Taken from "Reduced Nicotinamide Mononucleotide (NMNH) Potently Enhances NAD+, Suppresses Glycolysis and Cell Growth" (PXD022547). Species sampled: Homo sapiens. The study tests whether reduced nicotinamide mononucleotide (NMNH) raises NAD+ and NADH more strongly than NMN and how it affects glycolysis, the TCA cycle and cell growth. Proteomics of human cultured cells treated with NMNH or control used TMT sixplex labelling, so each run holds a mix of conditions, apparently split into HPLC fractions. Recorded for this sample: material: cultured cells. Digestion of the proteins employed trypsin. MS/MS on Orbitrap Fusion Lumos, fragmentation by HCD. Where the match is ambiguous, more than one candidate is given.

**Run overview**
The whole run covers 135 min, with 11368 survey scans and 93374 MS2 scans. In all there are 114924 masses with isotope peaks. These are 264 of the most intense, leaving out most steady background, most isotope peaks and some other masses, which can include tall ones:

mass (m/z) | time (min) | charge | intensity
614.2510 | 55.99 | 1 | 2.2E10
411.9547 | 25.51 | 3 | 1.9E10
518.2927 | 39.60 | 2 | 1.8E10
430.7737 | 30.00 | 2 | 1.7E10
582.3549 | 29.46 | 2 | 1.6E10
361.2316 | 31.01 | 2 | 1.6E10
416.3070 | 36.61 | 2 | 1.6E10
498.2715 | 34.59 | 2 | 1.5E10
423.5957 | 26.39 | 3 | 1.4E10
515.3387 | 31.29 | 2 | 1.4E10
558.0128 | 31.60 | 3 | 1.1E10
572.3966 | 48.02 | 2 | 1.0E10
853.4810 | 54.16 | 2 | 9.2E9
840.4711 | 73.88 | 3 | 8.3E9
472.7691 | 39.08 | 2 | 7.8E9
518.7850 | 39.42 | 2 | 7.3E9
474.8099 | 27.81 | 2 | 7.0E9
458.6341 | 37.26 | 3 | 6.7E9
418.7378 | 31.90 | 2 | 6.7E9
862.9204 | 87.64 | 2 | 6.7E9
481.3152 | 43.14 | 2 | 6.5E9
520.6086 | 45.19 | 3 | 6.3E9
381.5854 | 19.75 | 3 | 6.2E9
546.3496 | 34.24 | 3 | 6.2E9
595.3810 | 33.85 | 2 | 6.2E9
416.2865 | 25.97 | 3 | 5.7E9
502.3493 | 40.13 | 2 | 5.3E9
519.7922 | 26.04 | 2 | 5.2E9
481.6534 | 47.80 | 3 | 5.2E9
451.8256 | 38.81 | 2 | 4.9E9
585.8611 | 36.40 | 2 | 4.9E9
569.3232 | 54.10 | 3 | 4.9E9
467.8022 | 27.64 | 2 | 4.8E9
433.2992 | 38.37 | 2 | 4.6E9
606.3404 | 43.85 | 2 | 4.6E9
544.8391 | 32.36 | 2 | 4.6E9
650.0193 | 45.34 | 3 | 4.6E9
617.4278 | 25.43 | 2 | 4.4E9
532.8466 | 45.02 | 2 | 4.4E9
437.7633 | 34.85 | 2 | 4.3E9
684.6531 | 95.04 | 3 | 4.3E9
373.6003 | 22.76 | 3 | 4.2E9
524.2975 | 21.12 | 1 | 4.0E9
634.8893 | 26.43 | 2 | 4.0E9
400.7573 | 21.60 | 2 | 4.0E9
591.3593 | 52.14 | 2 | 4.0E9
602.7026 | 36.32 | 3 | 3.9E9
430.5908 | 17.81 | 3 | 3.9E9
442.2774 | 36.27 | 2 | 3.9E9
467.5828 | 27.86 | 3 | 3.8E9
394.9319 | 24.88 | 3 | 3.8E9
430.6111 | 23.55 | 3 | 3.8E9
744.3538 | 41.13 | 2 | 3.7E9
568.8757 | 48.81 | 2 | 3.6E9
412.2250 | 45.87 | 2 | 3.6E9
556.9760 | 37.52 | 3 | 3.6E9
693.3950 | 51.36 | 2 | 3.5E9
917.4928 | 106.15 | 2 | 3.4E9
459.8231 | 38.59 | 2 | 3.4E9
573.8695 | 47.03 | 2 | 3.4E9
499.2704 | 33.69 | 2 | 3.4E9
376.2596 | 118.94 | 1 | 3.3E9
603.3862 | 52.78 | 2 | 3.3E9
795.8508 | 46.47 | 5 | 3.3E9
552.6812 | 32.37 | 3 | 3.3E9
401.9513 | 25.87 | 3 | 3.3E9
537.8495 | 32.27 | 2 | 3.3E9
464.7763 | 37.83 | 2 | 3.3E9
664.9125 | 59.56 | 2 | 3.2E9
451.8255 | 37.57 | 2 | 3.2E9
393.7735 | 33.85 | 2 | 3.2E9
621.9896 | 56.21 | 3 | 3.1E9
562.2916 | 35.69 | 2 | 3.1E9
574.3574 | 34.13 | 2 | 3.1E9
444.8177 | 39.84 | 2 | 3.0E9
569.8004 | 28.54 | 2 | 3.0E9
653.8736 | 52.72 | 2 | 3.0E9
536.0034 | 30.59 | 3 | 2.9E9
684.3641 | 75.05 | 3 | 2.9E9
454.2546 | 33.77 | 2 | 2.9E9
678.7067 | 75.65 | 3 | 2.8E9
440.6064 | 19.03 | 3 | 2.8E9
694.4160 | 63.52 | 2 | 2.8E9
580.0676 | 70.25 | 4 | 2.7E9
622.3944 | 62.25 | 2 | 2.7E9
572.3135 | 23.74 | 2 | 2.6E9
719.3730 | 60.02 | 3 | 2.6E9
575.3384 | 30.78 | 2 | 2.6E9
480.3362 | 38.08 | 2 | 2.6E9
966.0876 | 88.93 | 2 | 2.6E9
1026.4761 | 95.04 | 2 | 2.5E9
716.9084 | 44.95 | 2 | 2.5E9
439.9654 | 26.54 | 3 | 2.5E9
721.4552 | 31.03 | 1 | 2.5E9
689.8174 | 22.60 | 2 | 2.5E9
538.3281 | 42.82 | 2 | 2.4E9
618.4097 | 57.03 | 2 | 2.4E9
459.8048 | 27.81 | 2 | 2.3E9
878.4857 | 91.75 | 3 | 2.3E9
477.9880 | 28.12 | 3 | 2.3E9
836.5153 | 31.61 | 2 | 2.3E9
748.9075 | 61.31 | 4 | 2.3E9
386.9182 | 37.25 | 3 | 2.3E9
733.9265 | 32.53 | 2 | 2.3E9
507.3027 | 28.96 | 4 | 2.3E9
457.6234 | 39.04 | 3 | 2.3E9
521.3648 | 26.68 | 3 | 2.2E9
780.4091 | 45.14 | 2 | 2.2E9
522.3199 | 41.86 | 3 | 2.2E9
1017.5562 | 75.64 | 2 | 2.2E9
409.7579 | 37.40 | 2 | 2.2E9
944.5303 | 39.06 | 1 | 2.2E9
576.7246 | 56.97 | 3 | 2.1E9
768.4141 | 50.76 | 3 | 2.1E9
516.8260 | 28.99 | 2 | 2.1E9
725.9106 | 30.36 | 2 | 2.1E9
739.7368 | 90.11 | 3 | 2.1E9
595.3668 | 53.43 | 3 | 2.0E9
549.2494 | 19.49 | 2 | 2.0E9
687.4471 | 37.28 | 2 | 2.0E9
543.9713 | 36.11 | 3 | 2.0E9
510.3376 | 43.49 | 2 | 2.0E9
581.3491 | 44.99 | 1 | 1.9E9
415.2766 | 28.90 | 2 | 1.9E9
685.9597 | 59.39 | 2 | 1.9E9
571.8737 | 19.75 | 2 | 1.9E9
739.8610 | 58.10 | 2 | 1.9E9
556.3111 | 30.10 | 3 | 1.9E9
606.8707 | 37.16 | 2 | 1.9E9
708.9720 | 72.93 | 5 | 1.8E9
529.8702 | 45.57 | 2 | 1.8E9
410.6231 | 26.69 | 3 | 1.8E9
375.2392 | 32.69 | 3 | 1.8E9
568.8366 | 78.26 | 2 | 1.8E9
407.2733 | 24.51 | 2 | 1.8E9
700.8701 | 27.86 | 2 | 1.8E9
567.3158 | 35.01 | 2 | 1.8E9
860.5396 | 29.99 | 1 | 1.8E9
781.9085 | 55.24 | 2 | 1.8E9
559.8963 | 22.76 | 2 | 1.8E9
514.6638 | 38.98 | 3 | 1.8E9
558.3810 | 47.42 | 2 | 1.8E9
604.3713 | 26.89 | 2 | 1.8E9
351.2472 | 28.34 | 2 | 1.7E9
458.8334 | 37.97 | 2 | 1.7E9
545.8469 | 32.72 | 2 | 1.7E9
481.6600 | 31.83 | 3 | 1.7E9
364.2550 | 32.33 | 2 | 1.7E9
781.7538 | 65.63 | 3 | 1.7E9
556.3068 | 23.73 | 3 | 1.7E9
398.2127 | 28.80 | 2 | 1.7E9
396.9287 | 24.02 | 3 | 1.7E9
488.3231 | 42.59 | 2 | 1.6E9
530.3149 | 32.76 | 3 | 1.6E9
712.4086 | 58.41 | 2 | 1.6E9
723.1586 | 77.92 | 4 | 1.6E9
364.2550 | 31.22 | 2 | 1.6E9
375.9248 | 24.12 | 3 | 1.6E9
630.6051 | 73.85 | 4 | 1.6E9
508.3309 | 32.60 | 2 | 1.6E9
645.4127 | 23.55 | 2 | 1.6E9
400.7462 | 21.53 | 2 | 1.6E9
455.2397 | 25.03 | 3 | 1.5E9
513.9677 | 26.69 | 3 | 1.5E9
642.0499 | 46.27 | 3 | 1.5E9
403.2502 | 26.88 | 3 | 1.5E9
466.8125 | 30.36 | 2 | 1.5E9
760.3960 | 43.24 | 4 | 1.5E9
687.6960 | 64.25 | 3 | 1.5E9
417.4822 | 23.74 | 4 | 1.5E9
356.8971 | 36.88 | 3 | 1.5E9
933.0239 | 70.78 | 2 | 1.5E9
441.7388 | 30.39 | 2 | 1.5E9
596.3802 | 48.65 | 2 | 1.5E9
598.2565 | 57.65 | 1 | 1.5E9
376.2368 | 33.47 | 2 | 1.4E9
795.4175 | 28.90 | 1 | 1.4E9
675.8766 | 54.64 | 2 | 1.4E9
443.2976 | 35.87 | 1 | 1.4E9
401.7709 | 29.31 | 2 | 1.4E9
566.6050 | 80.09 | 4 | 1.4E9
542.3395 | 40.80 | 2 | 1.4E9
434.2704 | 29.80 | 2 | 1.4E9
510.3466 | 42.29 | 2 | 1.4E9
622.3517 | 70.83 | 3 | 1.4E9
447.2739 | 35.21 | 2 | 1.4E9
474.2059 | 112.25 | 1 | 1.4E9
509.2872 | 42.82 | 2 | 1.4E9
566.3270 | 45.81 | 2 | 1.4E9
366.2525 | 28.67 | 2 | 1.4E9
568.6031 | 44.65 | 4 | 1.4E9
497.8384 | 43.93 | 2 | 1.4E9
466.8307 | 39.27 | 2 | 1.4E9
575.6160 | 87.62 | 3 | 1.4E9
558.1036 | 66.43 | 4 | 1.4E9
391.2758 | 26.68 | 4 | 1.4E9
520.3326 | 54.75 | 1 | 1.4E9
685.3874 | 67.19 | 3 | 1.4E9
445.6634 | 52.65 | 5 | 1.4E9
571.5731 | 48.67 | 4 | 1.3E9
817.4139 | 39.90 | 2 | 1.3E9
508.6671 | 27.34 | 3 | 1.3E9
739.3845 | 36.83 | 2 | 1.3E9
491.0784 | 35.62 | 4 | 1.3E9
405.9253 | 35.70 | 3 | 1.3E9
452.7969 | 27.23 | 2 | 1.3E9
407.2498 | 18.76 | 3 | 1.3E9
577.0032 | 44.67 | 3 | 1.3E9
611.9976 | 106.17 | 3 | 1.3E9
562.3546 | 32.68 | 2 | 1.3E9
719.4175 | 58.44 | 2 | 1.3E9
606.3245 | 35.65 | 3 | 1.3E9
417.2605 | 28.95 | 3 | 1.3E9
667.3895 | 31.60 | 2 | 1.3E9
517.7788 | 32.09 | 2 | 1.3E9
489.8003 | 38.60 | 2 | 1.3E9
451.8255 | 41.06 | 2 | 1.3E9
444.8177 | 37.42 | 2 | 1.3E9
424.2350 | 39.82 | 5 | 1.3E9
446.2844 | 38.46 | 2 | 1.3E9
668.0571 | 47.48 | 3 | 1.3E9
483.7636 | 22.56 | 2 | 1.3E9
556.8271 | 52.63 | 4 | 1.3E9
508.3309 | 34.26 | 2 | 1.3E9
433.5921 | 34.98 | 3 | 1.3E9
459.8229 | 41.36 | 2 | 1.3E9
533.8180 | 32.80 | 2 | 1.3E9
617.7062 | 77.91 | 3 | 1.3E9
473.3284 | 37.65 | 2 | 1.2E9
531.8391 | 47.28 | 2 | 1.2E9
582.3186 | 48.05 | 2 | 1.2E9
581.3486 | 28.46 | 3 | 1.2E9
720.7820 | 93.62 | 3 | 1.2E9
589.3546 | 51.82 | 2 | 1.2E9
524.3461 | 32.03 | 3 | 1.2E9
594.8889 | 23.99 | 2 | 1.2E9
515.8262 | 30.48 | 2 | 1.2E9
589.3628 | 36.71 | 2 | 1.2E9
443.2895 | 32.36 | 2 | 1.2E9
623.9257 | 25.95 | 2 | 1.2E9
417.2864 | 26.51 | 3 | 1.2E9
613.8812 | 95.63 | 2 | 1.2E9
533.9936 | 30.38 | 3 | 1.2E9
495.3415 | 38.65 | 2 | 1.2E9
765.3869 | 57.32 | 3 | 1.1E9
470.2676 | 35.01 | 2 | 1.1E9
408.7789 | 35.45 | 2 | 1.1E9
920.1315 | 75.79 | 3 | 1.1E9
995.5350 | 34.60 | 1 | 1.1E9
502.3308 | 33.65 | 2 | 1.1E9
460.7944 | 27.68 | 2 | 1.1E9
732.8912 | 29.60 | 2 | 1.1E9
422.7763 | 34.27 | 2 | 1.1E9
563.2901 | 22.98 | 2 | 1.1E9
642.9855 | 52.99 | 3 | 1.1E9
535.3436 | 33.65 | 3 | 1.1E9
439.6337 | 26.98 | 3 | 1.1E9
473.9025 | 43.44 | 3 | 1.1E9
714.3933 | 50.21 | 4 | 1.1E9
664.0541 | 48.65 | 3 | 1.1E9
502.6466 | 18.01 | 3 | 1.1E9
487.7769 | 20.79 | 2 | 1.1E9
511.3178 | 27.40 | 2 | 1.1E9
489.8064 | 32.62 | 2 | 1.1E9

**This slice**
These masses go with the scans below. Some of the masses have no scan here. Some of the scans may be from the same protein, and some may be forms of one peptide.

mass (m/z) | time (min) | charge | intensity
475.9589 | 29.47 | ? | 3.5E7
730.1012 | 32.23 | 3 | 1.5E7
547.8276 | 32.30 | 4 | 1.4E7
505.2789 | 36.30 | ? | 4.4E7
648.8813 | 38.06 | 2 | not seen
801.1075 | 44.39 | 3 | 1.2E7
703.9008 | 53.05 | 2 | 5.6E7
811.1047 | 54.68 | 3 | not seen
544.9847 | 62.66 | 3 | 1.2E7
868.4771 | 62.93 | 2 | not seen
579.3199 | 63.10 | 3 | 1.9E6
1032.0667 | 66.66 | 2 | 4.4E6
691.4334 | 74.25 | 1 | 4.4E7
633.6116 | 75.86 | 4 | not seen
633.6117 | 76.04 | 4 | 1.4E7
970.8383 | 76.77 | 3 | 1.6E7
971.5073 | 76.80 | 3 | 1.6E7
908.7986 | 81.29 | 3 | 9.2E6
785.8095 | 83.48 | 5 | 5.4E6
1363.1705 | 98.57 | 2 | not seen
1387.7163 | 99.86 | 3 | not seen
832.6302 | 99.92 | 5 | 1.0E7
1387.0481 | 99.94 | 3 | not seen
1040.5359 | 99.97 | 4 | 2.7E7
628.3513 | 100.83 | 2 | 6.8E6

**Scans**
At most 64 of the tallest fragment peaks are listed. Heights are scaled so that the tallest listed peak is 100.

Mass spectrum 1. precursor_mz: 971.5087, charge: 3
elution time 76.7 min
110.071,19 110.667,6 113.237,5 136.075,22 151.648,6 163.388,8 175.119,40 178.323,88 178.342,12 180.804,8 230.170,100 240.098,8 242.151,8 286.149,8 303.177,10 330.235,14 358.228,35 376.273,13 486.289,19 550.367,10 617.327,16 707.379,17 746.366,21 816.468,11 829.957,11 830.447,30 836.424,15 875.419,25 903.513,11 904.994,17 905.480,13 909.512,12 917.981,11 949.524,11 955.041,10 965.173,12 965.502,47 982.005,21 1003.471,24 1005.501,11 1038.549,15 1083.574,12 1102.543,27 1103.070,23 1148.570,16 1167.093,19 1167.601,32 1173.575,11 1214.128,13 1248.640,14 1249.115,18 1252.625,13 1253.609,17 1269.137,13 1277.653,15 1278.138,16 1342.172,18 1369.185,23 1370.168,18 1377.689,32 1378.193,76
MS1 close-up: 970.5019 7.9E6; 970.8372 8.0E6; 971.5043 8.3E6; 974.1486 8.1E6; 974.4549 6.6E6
Explained peaks:
175.12: y1 +R
303.18: y2 +Q
707.38: y5 +QYL
836.42: y6 +E
949.52: y7 +L
1252.63: y10 +SSE
904.99: y13^2 +AQK(+229.16)
358.23: b1 +(+229.16)-Q
486.29: b2 +Q
617.33: b3 +M
746.37: b4 +E
875.42: b5 +E
1003.47: b6 +Q
1102.54: b7 +V
1173.58: b8 +A
829.96: b10^2 +QK(+229.16)
286.15: y2-NH3
1148.57: y9-NH3
330.24: a1
965.17: p-NH3^3
136.08: Y immonium
230.17: cleaved tag
965.50: p-NH3^3+i
Top candidate: (+229.16)-QQMEEQVAQK(+229.16)SSELEQYLQR via the M+2 peak [confident, 98%]

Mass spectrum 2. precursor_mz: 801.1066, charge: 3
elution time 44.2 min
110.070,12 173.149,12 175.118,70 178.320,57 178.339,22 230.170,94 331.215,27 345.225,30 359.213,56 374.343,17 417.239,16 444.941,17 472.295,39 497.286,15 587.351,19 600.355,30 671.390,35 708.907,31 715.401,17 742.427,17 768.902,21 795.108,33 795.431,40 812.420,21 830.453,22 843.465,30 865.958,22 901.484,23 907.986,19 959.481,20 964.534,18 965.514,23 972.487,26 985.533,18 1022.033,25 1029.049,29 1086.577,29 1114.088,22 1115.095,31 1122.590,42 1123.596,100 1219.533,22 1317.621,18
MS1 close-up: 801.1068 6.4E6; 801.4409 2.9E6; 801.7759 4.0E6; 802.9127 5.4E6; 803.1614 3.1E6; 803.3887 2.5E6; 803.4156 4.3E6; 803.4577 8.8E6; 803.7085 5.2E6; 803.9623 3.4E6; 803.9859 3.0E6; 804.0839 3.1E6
Explained peaks:
175.12: y1 +R
345.23: y3 +AV
587.35: y5 +LE
708.91: y10^2
830.45: y12^2 +NE
865.96: y13^2 +A
901.48: y14^2 +A
965.51: y15^2 +Q
359.21: b1 +(+229.16)-E
472.30: b2 +L
600.36: b3 +Q
671.39: b4 +A
742.43: b5 +A
985.53: b7 +NE
715.40: b9^2 +SK(+229.16)
843.47: b11^2 +QQ
907.99: b12^2 +E
964.53: b13^2 +L
1029.05: b14^2 +E
1114.09: b16^2 +AV
331.22: a1
795.11: p-H2O^3
795.43: p-NH3^3
230.17: cleaved tag
Top candidate: (+229.16)-ELQAANESK(+229.16)QQELEAVR [confident, 99%]

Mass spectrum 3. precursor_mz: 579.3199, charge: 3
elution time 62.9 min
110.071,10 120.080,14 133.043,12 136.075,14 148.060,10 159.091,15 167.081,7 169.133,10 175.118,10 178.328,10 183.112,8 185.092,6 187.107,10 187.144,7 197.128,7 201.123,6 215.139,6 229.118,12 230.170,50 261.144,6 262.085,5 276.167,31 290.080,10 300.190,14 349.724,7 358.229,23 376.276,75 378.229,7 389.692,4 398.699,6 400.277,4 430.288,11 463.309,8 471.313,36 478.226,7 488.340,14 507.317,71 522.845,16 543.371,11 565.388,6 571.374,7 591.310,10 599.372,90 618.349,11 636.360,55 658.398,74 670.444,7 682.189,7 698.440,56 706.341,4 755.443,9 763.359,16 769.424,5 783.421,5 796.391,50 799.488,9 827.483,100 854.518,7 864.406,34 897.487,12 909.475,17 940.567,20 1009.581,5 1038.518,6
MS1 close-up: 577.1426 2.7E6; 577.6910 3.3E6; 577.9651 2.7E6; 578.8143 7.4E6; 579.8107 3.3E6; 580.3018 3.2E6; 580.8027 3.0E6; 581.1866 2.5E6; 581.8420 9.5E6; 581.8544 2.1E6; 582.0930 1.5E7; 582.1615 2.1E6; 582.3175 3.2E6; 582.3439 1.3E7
Explained peaks:
376.28: y1 +K(+229.16)
507.32: y2 +M
636.36: y3 +E
796.39: y4 +C(+57.02)
398.70: y4^2
909.48: y5 +L
1038.52: y6 +E
358.23: b1 +(+229.16)-Q
471.31: b2 +L
599.37: b3 +Q
698.44: b4 +V
827.48: b5 +E
940.57: b6 +L
618.35: y3-H2O
389.69: y4-H2O^2
571.37: a3
670.44: a4
799.49: a5
201.12: int VE-CO
229.12: int VE
262.09: int C(+57.02)E-CO
290.08: int C(+57.02)E
133.04: C(cam) immonium
230.17: cleaved tag
Top candidate: (+229.16)-QLQVELC(+57.02)EMK(+229.16) [confident, 99%]

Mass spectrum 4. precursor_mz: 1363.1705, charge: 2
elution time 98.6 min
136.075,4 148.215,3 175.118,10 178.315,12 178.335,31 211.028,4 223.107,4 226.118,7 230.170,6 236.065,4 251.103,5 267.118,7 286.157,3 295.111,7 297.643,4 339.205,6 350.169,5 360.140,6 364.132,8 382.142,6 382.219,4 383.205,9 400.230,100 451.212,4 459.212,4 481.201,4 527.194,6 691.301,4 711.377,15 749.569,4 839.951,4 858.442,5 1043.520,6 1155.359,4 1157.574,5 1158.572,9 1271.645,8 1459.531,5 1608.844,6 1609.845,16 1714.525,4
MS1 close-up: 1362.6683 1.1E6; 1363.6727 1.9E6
Explained peaks: nothing assigned
Top candidate: no peptide assigned

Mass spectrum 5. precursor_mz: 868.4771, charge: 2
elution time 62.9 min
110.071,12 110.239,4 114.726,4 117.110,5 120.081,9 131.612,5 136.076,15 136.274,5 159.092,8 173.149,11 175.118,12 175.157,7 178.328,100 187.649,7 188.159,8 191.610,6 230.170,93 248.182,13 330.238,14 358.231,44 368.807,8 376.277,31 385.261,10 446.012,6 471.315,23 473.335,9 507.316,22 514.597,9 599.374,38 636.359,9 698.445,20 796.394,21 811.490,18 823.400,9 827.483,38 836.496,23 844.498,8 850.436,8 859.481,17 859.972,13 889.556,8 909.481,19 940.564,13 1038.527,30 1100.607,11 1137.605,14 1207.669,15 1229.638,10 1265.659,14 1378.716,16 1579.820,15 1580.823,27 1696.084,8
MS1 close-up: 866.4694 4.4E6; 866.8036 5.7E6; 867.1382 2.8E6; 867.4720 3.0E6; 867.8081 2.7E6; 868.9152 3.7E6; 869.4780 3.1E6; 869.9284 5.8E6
The same neutral mass as scan 3, in a different charge state and at about the same time. The peaks in common include scan 3's b5, b6, y1, y2, y3, y4, y5 and y6.
Explained peaks:
376.28: y1 +K(+229.16)
507.32: y2 +M
636.36: y3 +E
796.39: y4 +C(+57.02)
909.48: y5 +L
1038.53: y6 +E
1137.61: y7 +V
1265.66: y8 +Q
1378.72: y9 +L
358.23: b1 +(+229.16)-Q
471.32: b2 +L
599.37: b3 +Q
698.45: b4 +V
827.48: b5 +E
940.56: b6 +L
1100.61: b7 +C(+57.02)
1229.64: b8 +E
330.24: a1
859.48: p-H2O^2
859.97: p-NH3^2
230.17: cleaved tag
Top candidate: (+229.16)-QLQVELC(+57.02)EMK(+229.16) [confident, 99%]

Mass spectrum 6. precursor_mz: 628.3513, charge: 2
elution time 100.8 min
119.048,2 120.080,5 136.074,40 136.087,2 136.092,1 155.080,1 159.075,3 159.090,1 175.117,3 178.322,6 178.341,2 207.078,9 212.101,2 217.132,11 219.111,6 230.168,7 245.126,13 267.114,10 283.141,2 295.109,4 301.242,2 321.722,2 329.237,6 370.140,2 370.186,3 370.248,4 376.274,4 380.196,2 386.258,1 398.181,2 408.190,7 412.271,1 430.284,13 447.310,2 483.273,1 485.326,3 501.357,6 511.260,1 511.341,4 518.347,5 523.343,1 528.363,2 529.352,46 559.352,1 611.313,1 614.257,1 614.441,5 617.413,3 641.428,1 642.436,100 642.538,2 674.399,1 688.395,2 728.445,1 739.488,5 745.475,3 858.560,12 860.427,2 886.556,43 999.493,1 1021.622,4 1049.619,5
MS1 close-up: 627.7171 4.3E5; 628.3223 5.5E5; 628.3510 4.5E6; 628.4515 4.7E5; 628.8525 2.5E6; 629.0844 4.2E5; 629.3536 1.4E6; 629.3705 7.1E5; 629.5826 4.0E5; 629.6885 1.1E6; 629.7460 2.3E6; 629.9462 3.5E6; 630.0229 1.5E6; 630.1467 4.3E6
Explained peaks:
207.08: y2 +MG
370.14: y3 +Y
614.26: y5 +PF
329.24: b1 +(+229.16)-V
430.28: b2 +T
529.35: b3 +V
642.44: b4 +I
739.49: b5 +P
886.56: b6 +F
1049.62: b7 +Y
412.27: b2-H2O
511.34: b3-H2O
301.24: a1
501.36: a3
614.44: a4
858.56: a6
1021.62: a7
217.13: int PF-CO
245.13: int PF
267.11: int YM-CO
295.11: int YM
408.19: int PFY
120.08: F immonium
136.07: Y immonium
230.17: cleaved tag
Top candidate: (+229.16)-VTVIPFYMG [confident, 99%]

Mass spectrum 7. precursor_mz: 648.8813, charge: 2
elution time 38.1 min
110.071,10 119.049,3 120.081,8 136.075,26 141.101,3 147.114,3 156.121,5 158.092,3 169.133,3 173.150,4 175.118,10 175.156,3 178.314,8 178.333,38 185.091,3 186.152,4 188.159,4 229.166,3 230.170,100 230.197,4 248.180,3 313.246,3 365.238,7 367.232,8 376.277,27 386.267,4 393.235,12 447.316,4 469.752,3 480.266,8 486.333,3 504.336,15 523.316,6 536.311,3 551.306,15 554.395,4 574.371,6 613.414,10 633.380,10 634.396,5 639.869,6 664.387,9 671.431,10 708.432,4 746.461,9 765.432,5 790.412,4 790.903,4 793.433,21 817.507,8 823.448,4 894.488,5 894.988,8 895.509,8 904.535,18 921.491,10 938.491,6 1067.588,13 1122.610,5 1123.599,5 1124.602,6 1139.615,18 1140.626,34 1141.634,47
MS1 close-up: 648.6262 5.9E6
Explained peaks:
376.28: y1 +K(+229.16)
504.34: y2 +Q
633.38: y3 +E
746.46: y4 +L
817.51: y5 +A
904.54: y6 +S
393.24: b1 +(+229.16)-Y
480.27: b2 +S
551.31: b3 +A
664.39: b4 +L
793.43: b5 +E
921.49: b6 +Q
365.24: a1
523.32: a3
765.43: a5
136.08: Y immonium
230.17: cleaved tag
Top candidate: (+229.16)-YSALEQK(+229.16) [confident, 99%]

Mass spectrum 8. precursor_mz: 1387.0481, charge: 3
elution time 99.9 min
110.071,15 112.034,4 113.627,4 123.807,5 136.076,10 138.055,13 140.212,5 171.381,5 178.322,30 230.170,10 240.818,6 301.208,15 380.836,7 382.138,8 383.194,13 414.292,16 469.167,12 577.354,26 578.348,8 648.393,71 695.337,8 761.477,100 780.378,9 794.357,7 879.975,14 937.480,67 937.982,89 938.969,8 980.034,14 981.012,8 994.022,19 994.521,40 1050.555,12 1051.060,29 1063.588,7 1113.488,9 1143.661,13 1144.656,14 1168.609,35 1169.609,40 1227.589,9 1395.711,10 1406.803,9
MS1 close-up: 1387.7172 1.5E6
Explained peaks:
1168.61: y9
301.21: b1 +(+229.16)-A
414.29: b2 +L
577.35: b3 +Y
648.39: b4 +A
761.48: b5 +I
1143.66: b9
879.98: b14^2
937.48: b15^2 +D
994.02: b16^2 +I
1050.56: b17^2 +L
382.14: int HED
383.19: int PGLD
469.17: int SHED
110.07: H immonium
136.08: Y immonium
230.17: cleaved tag
937.98: b15^2+i
994.52: b16^2+i
1051.06: b17^2+i
1144.66: b9+i
1169.61: y9+i
Top candidate: (+229.16)-ALYAIPGLDYVSHEDILPYTSTDQVPIQHELFER [fairly confident, 90%]

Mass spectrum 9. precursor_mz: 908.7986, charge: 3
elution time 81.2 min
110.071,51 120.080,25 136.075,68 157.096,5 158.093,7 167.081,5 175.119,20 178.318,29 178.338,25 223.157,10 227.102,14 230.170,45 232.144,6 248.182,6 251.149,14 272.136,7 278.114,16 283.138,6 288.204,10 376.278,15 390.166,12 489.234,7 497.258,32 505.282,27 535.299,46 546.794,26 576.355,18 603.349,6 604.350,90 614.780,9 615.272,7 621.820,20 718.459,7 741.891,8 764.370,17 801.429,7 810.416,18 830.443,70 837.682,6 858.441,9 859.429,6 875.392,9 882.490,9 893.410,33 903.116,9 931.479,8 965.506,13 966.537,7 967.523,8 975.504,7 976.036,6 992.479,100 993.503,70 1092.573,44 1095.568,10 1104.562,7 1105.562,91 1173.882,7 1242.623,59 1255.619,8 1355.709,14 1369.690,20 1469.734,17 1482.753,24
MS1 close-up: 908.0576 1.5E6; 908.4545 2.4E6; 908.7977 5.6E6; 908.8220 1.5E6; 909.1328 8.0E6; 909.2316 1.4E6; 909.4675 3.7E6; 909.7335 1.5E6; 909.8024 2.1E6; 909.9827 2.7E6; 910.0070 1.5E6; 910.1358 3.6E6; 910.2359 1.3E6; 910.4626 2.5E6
Explained peaks:
175.12: y1 +R
232.14: y2 +G
535.30: y5 +FVG
764.37: y7 +ND
893.41: y8 +E
992.48: y9 +V
1105.56: y10 +L
1242.62: y11 +H
621.82: y11^2
1355.71: y12 +L
1469.73: y13 +N
505.28: b3 +(+229.16)-TSS
604.35: b4 +V
830.44: b6 +PE
993.50: b7 +Y
1092.57: b8 +V
1369.69: b10 +YN
1482.75: b11 +L
810.42: b12^2 +H
158.09: y1-NH3
272.14: y3-NH3
875.39: y8-H2O
975.50: b7-H2O
858.44: b13-NH3^2
576.36: a4
903.12: p-NH3^3
157.10: int VG
223.16: int LH-CO
227.10: int PE
251.15: int LH
278.11: int YN
390.17: int PEY
489.23: int VPEY
110.07: H immonium
120.08: F immonium
136.08: Y immonium
230.17: cleaved tag
Top candidate: (+229.16)-TSSVPEYVYNLHLVENDFVGGR [confident, 99%]

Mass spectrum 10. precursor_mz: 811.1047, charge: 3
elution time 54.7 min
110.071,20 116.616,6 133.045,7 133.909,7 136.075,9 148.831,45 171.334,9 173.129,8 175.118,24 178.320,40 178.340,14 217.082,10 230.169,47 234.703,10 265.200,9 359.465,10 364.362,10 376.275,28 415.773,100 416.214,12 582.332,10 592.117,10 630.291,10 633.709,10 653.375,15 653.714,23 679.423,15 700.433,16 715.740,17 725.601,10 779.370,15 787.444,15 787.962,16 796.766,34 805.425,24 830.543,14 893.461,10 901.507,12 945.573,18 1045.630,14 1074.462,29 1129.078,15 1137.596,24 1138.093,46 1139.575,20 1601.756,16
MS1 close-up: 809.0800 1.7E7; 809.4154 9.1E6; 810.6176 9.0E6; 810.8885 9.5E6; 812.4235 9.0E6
Explained peaks:
175.12: y1 +R
830.54: y5
415.77: y5^2
945.57: y6 +D
679.42: y10^2
787.44: y12^2 +SE
901.51: y14^2 +EV
630.29: b6
1074.46: b10
1601.76: b15
893.46: b17^2 +IA
1129.08: b19^2 +NK(+229.16)
700.43: y4-NH3
805.43: p-NH3^3
230.17: cleaved tag
Top candidate: TGEADREVSEISIVDIANK(+229.16)R [leaning, 70%]; alternatively none of these [doubtful, 30%]

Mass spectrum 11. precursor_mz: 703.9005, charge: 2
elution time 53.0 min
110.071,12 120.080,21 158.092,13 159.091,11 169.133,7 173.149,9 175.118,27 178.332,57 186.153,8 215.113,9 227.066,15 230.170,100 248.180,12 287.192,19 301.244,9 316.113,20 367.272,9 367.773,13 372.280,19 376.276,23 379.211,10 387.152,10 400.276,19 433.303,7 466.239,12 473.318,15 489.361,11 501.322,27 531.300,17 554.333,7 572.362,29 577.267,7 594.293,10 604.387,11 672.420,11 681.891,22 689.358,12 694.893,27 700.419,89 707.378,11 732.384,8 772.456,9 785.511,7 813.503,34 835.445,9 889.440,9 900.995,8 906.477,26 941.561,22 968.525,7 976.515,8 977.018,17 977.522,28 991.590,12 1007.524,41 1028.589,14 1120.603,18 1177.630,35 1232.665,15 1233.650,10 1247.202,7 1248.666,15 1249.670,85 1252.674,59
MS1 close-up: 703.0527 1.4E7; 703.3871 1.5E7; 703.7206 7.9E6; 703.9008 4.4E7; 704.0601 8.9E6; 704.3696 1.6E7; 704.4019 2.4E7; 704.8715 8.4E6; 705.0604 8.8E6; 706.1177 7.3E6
Explained peaks:
175.12: y1 +R
379.21: y3 +FG
466.24: y4 +S
594.29: y5 +Q
707.38: y6 +I
835.45: y7 +Q
906.48: y8 +A
1007.52: y9 +T
1120.60: y10 +L
287.19: b1 +(+229.16)-G
400.28: b2 +L
501.32: b3 +T
572.36: b4 +A
700.42: b5 +Q
813.50: b6 +I
941.56: b7 +Q
1028.59: b8 +S
1232.67: b10 +FG
158.09: y1-NH3
215.11: y2-NH3
577.27: y5-NH3
889.44: y8-NH3
372.28: a2
672.42: a5
785.51: a6
694.89: p-H2O^2
120.08: F immonium
230.17: cleaved tag
Top candidate: (+229.16)-GLTAQIQSFGR [confident, 99%]

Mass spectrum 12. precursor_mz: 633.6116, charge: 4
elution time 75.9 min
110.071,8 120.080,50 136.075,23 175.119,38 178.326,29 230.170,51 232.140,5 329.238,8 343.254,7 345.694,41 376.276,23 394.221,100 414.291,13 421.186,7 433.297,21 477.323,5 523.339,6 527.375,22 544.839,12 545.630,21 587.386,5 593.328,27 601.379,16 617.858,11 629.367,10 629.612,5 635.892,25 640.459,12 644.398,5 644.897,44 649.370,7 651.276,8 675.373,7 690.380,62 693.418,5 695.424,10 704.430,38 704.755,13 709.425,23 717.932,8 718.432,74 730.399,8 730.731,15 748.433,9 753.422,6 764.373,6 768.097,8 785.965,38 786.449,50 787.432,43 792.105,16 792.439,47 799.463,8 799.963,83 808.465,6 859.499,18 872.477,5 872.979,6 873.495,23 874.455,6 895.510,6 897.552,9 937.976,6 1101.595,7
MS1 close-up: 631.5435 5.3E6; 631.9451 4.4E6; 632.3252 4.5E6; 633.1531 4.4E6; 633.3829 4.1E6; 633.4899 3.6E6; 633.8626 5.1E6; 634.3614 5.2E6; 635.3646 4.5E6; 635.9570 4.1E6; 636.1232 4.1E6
Explained peaks:
175.12: y1 +R
421.19: y3 +MD
651.28: y5 +TE
617.86: y8^2 +K(+229.16)LI
675.37: y9^2 +D
753.42: y10^2 +R
545.63: y11^3 +E
730.40: y16^3
343.25: b1 +(+229.16)-L
414.29: b2 +A
527.38: b3 +L
640.46: b4 +L
897.55: b6 +QE
649.37: b9^2 +ERD
704.43: b14^3
786.45: b16^3 +MD
937.98: y13-NH3^2
230.17: cleaved tag
730.73: y16^3+i
Top candidate: (+229.16)-LALLQEERDK(+229.16)LITEMDR [confident, 99%]

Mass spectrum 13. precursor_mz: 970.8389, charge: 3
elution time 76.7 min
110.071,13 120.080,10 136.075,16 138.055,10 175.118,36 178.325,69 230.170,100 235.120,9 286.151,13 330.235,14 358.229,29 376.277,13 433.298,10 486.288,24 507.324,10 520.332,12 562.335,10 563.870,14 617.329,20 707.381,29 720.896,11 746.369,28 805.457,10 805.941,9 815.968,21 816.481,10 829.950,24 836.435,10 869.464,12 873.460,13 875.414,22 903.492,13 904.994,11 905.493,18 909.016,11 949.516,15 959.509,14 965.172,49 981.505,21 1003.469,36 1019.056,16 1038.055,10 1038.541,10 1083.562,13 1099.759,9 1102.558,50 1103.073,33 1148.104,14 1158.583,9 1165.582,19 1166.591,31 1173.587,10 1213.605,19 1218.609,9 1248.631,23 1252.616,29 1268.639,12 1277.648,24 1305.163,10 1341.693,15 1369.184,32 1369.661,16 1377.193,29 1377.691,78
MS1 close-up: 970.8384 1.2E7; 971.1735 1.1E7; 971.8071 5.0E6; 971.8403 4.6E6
Explained peaks:
175.12: y1 +R
707.38: y5
836.44: y6 +E
949.52: y7 +L
1165.58: y9 +SE
1252.62: y10 +S
869.46: y12^2 +QK(+229.16)
904.99: y13^2 +A
358.23: b1 +(+229.16)-Q
486.29: b2 +Q
617.33: b3 +M
746.37: b4 +E
875.41: b5 +E
1003.47: b6 +Q
1102.56: b7 +V
1173.59: b8 +A
829.95: b10^2 +QK(+229.16)
873.46: b11^2 +S
981.51: b13^2 +SE
1038.06: b14^2 +L
1166.59: b16^2 +EQ
286.15: y2-NH3
1268.64: y19-NH3^2
330.24: a1
965.17: p-NH3^3
136.08: Y immonium
230.17: cleaved tag
905.49: y13^2+i
Top candidate: (+229.16)-QQMEEQVAQK(+229.16)SSELEQYLQR [confident, 99%]

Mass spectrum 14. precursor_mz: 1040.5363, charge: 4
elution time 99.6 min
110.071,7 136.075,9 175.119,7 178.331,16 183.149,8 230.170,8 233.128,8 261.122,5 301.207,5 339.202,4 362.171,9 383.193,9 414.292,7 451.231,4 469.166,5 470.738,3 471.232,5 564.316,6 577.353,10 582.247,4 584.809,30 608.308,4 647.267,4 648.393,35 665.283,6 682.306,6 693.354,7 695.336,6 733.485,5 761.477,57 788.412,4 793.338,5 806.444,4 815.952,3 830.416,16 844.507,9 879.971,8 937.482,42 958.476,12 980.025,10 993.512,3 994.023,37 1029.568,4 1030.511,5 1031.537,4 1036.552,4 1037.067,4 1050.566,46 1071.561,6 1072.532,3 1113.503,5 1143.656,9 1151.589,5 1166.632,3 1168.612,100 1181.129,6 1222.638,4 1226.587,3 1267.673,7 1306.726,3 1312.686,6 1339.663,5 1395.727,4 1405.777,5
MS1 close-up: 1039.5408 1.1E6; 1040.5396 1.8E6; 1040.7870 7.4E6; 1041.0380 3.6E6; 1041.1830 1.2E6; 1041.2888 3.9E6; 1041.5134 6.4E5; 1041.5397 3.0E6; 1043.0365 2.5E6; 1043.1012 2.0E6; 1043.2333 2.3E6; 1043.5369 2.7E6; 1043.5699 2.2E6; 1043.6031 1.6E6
Same neutral mass as scan 8, at another charge and at about the same time. Shared peaks include that scan's b4, b5, b9, b14^2, b15^2, b16^2, b17^2 and y9.
Explained peaks:
175.12: y1 +R
451.23: y3 +FE
564.32: y4 +L
693.35: y5 +E
830.42: y6 +H
958.48: y7 +Q
1071.56: y8 +I
1168.61: y9 +P
584.81: y9^2
1267.67: y10 +V
1395.73: y11 +Q
1030.51: y17^2
301.21: b1 +(+229.16)-A
414.29: b2 +L
577.35: b3 +Y
648.39: b4 +A
761.48: b5 +I
1143.66: b9
1306.73: b10 +Y
879.97: b14^2
937.48: b15^2 +D
994.02: b16^2 +I
1050.57: b17^2 +L
470.74: y7-H2O^2
471.23: y7-NH3^2
1151.59: y9-NH3
806.44: b13-H2O^2
733.49: a5
233.13: int PY-CO
261.12: int PY
339.20: int PIQ
362.17: int PYT
383.19: int PGLD
469.17: int SHED
665.28: int PYTSTD
110.07: H immonium
136.08: Y immonium
230.17: cleaved tag
Top candidate: (+229.16)-ALYAIPGLDYVSHEDILPYTSTDQVPIQHELFER [confident, 99%]

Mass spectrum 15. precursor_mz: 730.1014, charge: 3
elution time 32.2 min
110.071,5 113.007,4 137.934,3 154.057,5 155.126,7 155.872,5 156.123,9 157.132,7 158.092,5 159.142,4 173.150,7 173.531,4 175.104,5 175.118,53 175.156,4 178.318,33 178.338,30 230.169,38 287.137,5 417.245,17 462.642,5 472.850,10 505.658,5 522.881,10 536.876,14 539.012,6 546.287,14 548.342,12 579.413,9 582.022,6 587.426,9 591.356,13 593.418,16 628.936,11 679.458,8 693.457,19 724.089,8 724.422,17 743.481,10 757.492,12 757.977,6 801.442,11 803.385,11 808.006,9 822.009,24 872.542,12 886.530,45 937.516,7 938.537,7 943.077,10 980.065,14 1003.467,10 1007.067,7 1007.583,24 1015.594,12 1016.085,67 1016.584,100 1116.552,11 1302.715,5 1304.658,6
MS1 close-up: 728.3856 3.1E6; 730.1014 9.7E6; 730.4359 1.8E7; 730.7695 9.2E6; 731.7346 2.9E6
Explained peaks:
175.12: y1 +R
417.25: y3 +LE
546.29: y4 +E
803.39: y6 +QE
1003.47: y8 +AE
1116.55: y9 +L
801.44: y11^2 +K(+229.16)Q
587.43: b1 +(+229.16)-K(+229.16)
472.85: b2^2 +K(+229.16)
536.88: b3^2 +Q
593.42: b4^2 +L
628.94: b5^2 +A
693.46: b6^2 +E
757.49: b7^2 +Q
822.01: b8^2 +E
886.53: b9^2 +E
943.08: b10^2 +L
1007.58: b11^2 +E
158.09: y1-NH3
287.14: y2-NH3
724.42: p-NH3^3
230.17: cleaved tag
Top candidate: (+229.16)-K(+229.16)K(+229.16)QLAEQEELER [confident, 99%]

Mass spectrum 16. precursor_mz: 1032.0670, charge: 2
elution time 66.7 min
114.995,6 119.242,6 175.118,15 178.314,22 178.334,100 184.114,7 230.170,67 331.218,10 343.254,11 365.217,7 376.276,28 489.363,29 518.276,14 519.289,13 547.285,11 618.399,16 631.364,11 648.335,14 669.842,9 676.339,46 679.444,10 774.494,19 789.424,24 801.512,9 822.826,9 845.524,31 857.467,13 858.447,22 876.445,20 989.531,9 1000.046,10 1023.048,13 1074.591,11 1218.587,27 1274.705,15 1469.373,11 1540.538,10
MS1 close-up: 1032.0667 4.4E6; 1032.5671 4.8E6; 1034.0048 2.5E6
Explained peaks:
376.28: y1 +K(+229.16)
489.36: y2 +L
618.40: y3 +E
774.49: y5 +GV
845.52: y6 +A
1074.59: y8 +ND
1274.71: y10 +SL
331.22: b1 +(+229.16)-T
547.29: b3 +SE
676.34: b4 +E
789.42: b5 +I
876.45: b6 +S
989.53: b7 +L
1218.59: b9 +ND
858.45: b6-H2O
519.29: a3
648.34: a4
1023.05: p-H2O^2
230.17: cleaved tag
Top candidate: (+229.16)-TSEEISLNDAGVELK(+229.16) [confident, 99%]

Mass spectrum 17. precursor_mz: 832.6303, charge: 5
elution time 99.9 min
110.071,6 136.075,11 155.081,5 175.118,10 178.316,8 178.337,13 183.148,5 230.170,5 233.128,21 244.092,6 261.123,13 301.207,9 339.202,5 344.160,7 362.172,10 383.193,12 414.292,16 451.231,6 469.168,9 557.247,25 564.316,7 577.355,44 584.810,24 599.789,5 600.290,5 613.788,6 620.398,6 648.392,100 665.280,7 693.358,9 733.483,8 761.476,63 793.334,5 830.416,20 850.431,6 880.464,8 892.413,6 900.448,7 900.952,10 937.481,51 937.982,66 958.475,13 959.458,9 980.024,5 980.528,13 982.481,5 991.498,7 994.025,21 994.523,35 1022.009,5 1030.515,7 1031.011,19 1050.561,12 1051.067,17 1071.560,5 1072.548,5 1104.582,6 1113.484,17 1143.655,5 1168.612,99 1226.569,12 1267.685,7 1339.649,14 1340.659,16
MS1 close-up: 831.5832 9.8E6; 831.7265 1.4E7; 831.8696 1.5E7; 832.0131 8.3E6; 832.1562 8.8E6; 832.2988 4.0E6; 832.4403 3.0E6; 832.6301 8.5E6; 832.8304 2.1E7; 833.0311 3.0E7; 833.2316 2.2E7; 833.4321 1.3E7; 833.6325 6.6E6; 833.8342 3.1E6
Same neutral mass as scan 14, at another charge and at about the same time. Shared peaks include that scan's y5, y6, y7, y8, y9, y9^2, y10 and y17^2.
Explained peaks:
175.12: y1 +R
451.23: y3 +FE
564.32: y4 +L
693.36: y5 +E
830.42: y6 +H
958.48: y7 +Q
1071.56: y8 +I
1168.61: y9 +P
584.81: y9^2
1267.69: y10 +V
900.45: y15^2
1030.52: y17^2 +PY
301.21: b1 +(+229.16)-A
414.29: b2 +L
577.36: b3 +Y
648.39: b4 +A
761.48: b5 +I
1143.66: b9
937.48: b15^2
994.03: b16^2 +I
1050.56: b17^2 +L
620.40: a4
733.48: a5
155.08: int PG
233.13: int PY-CO
244.09: int DQ
261.12: int PY
339.20: int PIQ
344.16: int PYT-H2O
362.17: int PYT
383.19: int PGLD
469.17: int SHED
665.28: int PYTSTD
110.07: H immonium
136.08: Y immonium
230.17: cleaved tag
900.95: y15^2+i
937.98: b15^2+i
994.52: b16^2+i
1051.07: b17^2+i
Top candidate: (+229.16)-ALYAIPGLDYVSHEDILPYTSTDQVPIQHELFER [confident, 99%]

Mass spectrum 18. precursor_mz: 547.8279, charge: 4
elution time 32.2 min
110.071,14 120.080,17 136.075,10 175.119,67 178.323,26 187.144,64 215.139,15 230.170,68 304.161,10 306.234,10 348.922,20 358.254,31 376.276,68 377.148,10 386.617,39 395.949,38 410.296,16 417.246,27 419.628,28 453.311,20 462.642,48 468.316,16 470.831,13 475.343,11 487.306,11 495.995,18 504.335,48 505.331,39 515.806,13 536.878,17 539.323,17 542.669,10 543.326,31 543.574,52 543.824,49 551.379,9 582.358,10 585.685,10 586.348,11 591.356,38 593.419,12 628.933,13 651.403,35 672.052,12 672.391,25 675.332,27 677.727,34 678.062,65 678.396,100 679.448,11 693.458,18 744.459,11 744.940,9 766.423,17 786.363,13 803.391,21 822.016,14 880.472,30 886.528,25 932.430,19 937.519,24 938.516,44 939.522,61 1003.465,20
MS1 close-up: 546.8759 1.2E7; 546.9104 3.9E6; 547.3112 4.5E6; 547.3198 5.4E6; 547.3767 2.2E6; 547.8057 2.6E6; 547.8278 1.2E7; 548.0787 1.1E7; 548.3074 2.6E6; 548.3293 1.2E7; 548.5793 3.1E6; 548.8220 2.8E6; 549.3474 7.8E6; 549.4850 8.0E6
The same neutral mass as scan 15, in a different charge state and at about the same time. Recurring here: scan 15's b5^2, b6^2, b8^2, b9^2, y1, y3, y6 and y8.
Explained peaks:
175.12: y1 +R
304.16: y2 +E
417.25: y3 +L
675.33: y5 +EE
803.39: y6 +Q
932.43: y7 +E
1003.47: y8 +A
536.88: b3^2 +(+229.16)-K(+229.16)K(+229.16)Q
358.25: b3^3
593.42: b4^2 +L
395.95: b4^3
628.93: b5^2 +A
419.63: b5^3
693.46: b6^2 +E
462.64: b6^3
505.33: b7^3 +Q
822.02: b8^2 +E
886.53: b9^2 +E
591.36: b9^3
786.36: y6-NH3
543.33: p-H2O^4
543.57: p-NH3^4
230.17: cleaved tag
543.82: p-NH3^4+i
Top candidate: (+229.16)-K(+229.16)K(+229.16)QLAEQEELER [confident, 99%]

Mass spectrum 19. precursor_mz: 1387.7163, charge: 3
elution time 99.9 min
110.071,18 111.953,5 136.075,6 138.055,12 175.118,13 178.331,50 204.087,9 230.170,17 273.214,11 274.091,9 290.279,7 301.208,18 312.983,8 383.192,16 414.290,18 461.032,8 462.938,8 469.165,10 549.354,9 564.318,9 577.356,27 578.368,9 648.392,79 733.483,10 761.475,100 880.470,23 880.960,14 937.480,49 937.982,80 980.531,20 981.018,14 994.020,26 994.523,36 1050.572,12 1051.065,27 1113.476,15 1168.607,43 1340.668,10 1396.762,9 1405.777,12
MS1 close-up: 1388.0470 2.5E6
Explained peaks:
175.12: y1 +R
564.32: y4 +LFE
1168.61: y9
301.21: b1 +(+229.16)-A
414.29: b2 +L
577.36: b3 +Y
648.39: b4 +A
761.48: b5 +I
1405.78: b11
937.48: b15^2
994.02: b16^2 +I
1050.57: b17^2 +L
273.21: a1
549.35: a3
733.48: a5
383.19: int PGLD
469.17: int SHED
110.07: H immonium
136.08: Y immonium
230.17: cleaved tag
937.98: b15^2+i
994.52: b16^2+i
1051.07: b17^2+i
Top candidate: (+229.16)-ALYAIPGLDYVSHEDILPYTSTDQVPIQHELFER via the M+2 peak [fairly confident, 90%]

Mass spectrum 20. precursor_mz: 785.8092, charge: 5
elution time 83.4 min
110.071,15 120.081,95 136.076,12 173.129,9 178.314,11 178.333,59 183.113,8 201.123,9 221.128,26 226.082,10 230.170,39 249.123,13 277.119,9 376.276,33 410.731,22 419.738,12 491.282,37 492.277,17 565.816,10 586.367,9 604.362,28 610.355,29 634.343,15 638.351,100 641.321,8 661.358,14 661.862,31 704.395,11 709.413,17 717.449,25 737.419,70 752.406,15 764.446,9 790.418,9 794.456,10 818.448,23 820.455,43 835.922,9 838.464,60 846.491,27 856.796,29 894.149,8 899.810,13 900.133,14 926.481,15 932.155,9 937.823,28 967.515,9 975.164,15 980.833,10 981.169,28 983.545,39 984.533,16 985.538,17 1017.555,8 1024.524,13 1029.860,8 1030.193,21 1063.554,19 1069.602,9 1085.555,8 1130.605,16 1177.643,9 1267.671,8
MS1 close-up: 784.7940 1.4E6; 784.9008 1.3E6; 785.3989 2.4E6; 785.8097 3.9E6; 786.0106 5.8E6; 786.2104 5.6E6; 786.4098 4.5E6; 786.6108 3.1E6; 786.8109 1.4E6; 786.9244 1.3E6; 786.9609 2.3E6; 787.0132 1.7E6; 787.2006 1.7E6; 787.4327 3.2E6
Explained peaks:
376.28: y1 +K(+229.16)
604.36: y3 +NN
717.45: y4 +I
846.49: y5 +E
983.55: y6 +H
492.28: y6^2
1130.61: y7 +F
565.82: y7^2
1267.67: y8 +H
634.34: y8^2
752.41: y14^3
1177.64: y15^2 +V
818.45: y16^3 +V
856.80: y17^3 +D
899.81: y18^3 +E
937.82: y19^3 +N
980.83: y20^3 +E
1029.86: y21^3 +F
1063.55: y22^3 +T
491.28: b3 +(+229.16)-GFG
638.35: b4 +F
737.42: b5 +V
838.46: b6 +T
985.54: b7 +F
820.46: b6-H2O
967.52: b7-H2O
610.36: a4
173.13: int VT-CO
183.11: int VT-H2O
201.12: int VT
221.13: int TF-CO
249.12: int TF
277.12: int FE
110.07: H immonium
120.08: F immonium
230.17: cleaved tag
981.17: y20^3+i
1030.19: y21^3+i
Top candidate: (+229.16)-GFGFVTFENEDVVEK(+229.16)VC(+57.02)EIHFHEINNK(+229.16) [confident, 99%]

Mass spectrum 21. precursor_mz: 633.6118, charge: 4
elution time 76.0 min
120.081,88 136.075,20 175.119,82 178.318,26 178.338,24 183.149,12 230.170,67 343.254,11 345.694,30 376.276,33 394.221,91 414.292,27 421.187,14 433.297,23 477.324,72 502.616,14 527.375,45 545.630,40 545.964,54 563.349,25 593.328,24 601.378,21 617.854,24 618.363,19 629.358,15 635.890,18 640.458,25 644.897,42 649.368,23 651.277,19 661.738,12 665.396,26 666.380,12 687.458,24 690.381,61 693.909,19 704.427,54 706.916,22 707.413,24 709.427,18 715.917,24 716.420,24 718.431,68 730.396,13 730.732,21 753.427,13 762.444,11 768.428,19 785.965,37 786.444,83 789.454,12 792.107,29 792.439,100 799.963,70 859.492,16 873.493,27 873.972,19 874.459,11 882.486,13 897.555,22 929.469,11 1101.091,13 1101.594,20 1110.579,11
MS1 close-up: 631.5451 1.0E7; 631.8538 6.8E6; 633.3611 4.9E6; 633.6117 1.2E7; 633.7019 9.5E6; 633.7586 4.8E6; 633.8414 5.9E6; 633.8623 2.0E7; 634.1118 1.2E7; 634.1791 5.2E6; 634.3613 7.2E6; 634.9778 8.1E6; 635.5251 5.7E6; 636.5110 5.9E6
The same precursor as scan 12 and at about the same time. Shared peaks include that scan's b16^3, y1, y3, y5, y8^2, y10^2, y11^3 and y16^3.
Explained peaks:
175.12: y1 +R
421.19: y3 +MD
651.28: y5 +TE
617.85: y8^2 +K(+229.16)LI
753.43: y10^2 +RD
502.62: y10^3
545.63: y11^3 +E
730.40: y16^3
343.25: b1 +(+229.16)-L
414.29: b2 +A
527.38: b3 +L
640.46: b4 +L
897.56: b6 +QE
649.37: b9^2 +ERD
704.43: b14^3
786.44: b16^3 +MD
629.36: p-NH3^4
230.17: cleaved tag
545.96: y11^3+i
730.73: y16^3+i
Top candidate: (+229.16)-LALLQEERDK(+229.16)LITEMDR [confident, 99%]

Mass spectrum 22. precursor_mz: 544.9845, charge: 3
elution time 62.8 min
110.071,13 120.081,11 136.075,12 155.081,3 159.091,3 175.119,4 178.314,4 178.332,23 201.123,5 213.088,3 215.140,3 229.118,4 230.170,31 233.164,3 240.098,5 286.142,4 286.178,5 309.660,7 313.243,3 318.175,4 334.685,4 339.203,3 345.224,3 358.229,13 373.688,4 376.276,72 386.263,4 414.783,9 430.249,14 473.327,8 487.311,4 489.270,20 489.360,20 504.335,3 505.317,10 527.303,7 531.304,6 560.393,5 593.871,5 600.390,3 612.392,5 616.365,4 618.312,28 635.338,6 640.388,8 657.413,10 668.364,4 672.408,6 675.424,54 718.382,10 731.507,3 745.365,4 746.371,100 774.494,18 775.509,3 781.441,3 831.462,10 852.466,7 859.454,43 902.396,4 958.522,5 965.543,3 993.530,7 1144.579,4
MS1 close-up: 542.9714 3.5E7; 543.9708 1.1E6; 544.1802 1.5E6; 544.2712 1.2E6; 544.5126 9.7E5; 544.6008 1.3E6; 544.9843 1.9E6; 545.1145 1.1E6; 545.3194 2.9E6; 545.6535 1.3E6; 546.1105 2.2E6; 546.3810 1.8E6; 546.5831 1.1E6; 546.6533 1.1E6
Explained peaks:
376.28: y1 +K(+229.16)
489.36: y2 +I
675.42: y4 +EG
774.49: y5 +V
358.23: b1 +(+229.16)-Q
489.27: b2 +M
618.31: b3 +E
746.37: b4 +Q
859.45: b5 +I
958.52: b6 +V
1144.58: b8 +EG
657.41: y4-H2O
831.46: a5
201.12: int VE-CO
229.12: int VE
286.14: int VEG
230.17: cleaved tag
Top candidate: (+229.16)-QMEQIVEGIK(+229.16) [confident, 98%]

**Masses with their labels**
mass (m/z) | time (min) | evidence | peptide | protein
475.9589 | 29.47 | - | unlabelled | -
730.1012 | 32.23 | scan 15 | (+229.16)-K(+229.16)K(+229.16)QLAEQEELER | SWAP70
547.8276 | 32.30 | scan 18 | (+229.16)-K(+229.16)K(+229.16)QLAEQEELER | SWAP70
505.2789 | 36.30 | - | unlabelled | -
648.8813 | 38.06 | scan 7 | (+229.16)-YSALEQK(+229.16) | GOLGB1
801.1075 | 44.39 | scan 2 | (+229.16)-ELQAANESK(+229.16)QQELEAVR | SWAP70
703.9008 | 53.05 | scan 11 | (+229.16)-GLTAQIQSFGR | GOLGB1
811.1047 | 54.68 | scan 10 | TGEADREVSEISIVDIANK(+229.16)R (uncertain) | GOLGB1, if the peptide is right
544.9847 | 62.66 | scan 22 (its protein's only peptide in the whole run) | (+229.16)-QMEQIVEGIK(+229.16) | CCDC93 (rests on one peptide)
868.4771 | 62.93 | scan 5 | (+229.16)-QLQVELC(+57.02)EMK(+229.16) | GOLGB1
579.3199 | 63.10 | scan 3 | (+229.16)-QLQVELC(+57.02)EMK(+229.16) | GOLGB1
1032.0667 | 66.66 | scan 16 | (+229.16)-TSEEISLNDAGVELK(+229.16) | GOLGB1
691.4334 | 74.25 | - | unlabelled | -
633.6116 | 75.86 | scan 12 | (+229.16)-LALLQEERDK(+229.16)LITEMDR | GOLGB1
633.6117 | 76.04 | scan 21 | (+229.16)-LALLQEERDK(+229.16)LITEMDR | GOLGB1
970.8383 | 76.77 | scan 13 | (+229.16)-QQMEEQVAQK(+229.16)SSELEQYLQR | SWAP70
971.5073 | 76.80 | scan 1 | (+229.16)-QQMEEQVAQK(+229.16)SSELEQYLQR via the M+2 peak | SWAP70
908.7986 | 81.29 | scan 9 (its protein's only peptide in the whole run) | (+229.16)-TSSVPEYVYNLHLVENDFVGGR | PKP2 (rests on one peptide)
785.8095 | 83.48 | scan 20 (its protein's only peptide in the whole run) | (+229.16)-GFGFVTFENEDVVEK(+229.16)VC(+57.02)EIHFHEINNK(+229.16) | MSI2 (or a close relative) (rests on one peptide)
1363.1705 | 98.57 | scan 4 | unlabelled | -
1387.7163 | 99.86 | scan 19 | (+229.16)-ALYAIPGLDYVSHEDILPYTSTDQVPIQHELFER via the M+2 peak | POLDIP2
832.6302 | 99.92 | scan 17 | (+229.16)-ALYAIPGLDYVSHEDILPYTSTDQVPIQHELFER | POLDIP2
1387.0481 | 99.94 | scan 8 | (+229.16)-ALYAIPGLDYVSHEDILPYTSTDQVPIQHELFER | POLDIP2
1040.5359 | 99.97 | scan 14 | (+229.16)-ALYAIPGLDYVSHEDILPYTSTDQVPIQHELFER | POLDIP2
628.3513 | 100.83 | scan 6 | (+229.16)-VTVIPFYMG | POLDIP2

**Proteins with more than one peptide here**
- Scans 1, 2, 13, 15 and 18: 3 peptides of Switch-associated protein 70 (SWAP70, Q9UH65). These scans cover residues 328-339, 343-359 and 399-418 of its 585 residues.
- Scans 3, 5, 7, 11, 12, 16 and 21: 5 peptides of Golgin subfamily B member 1 (GOLGB1, Q14789). These scans cover residues 363-369, 648-662, 1456-1465, 1541-1557 and 2728-2738 of its 3259 residues. Scan 10 may belong here too.
- Scans 6, 8, 14, 17 and 19: 2 peptides of Polymerase delta-interacting protein 2 (POLDIP2, Q9Y2S7). These scans cover residues 166-199 and 243-251 of its 368 residues.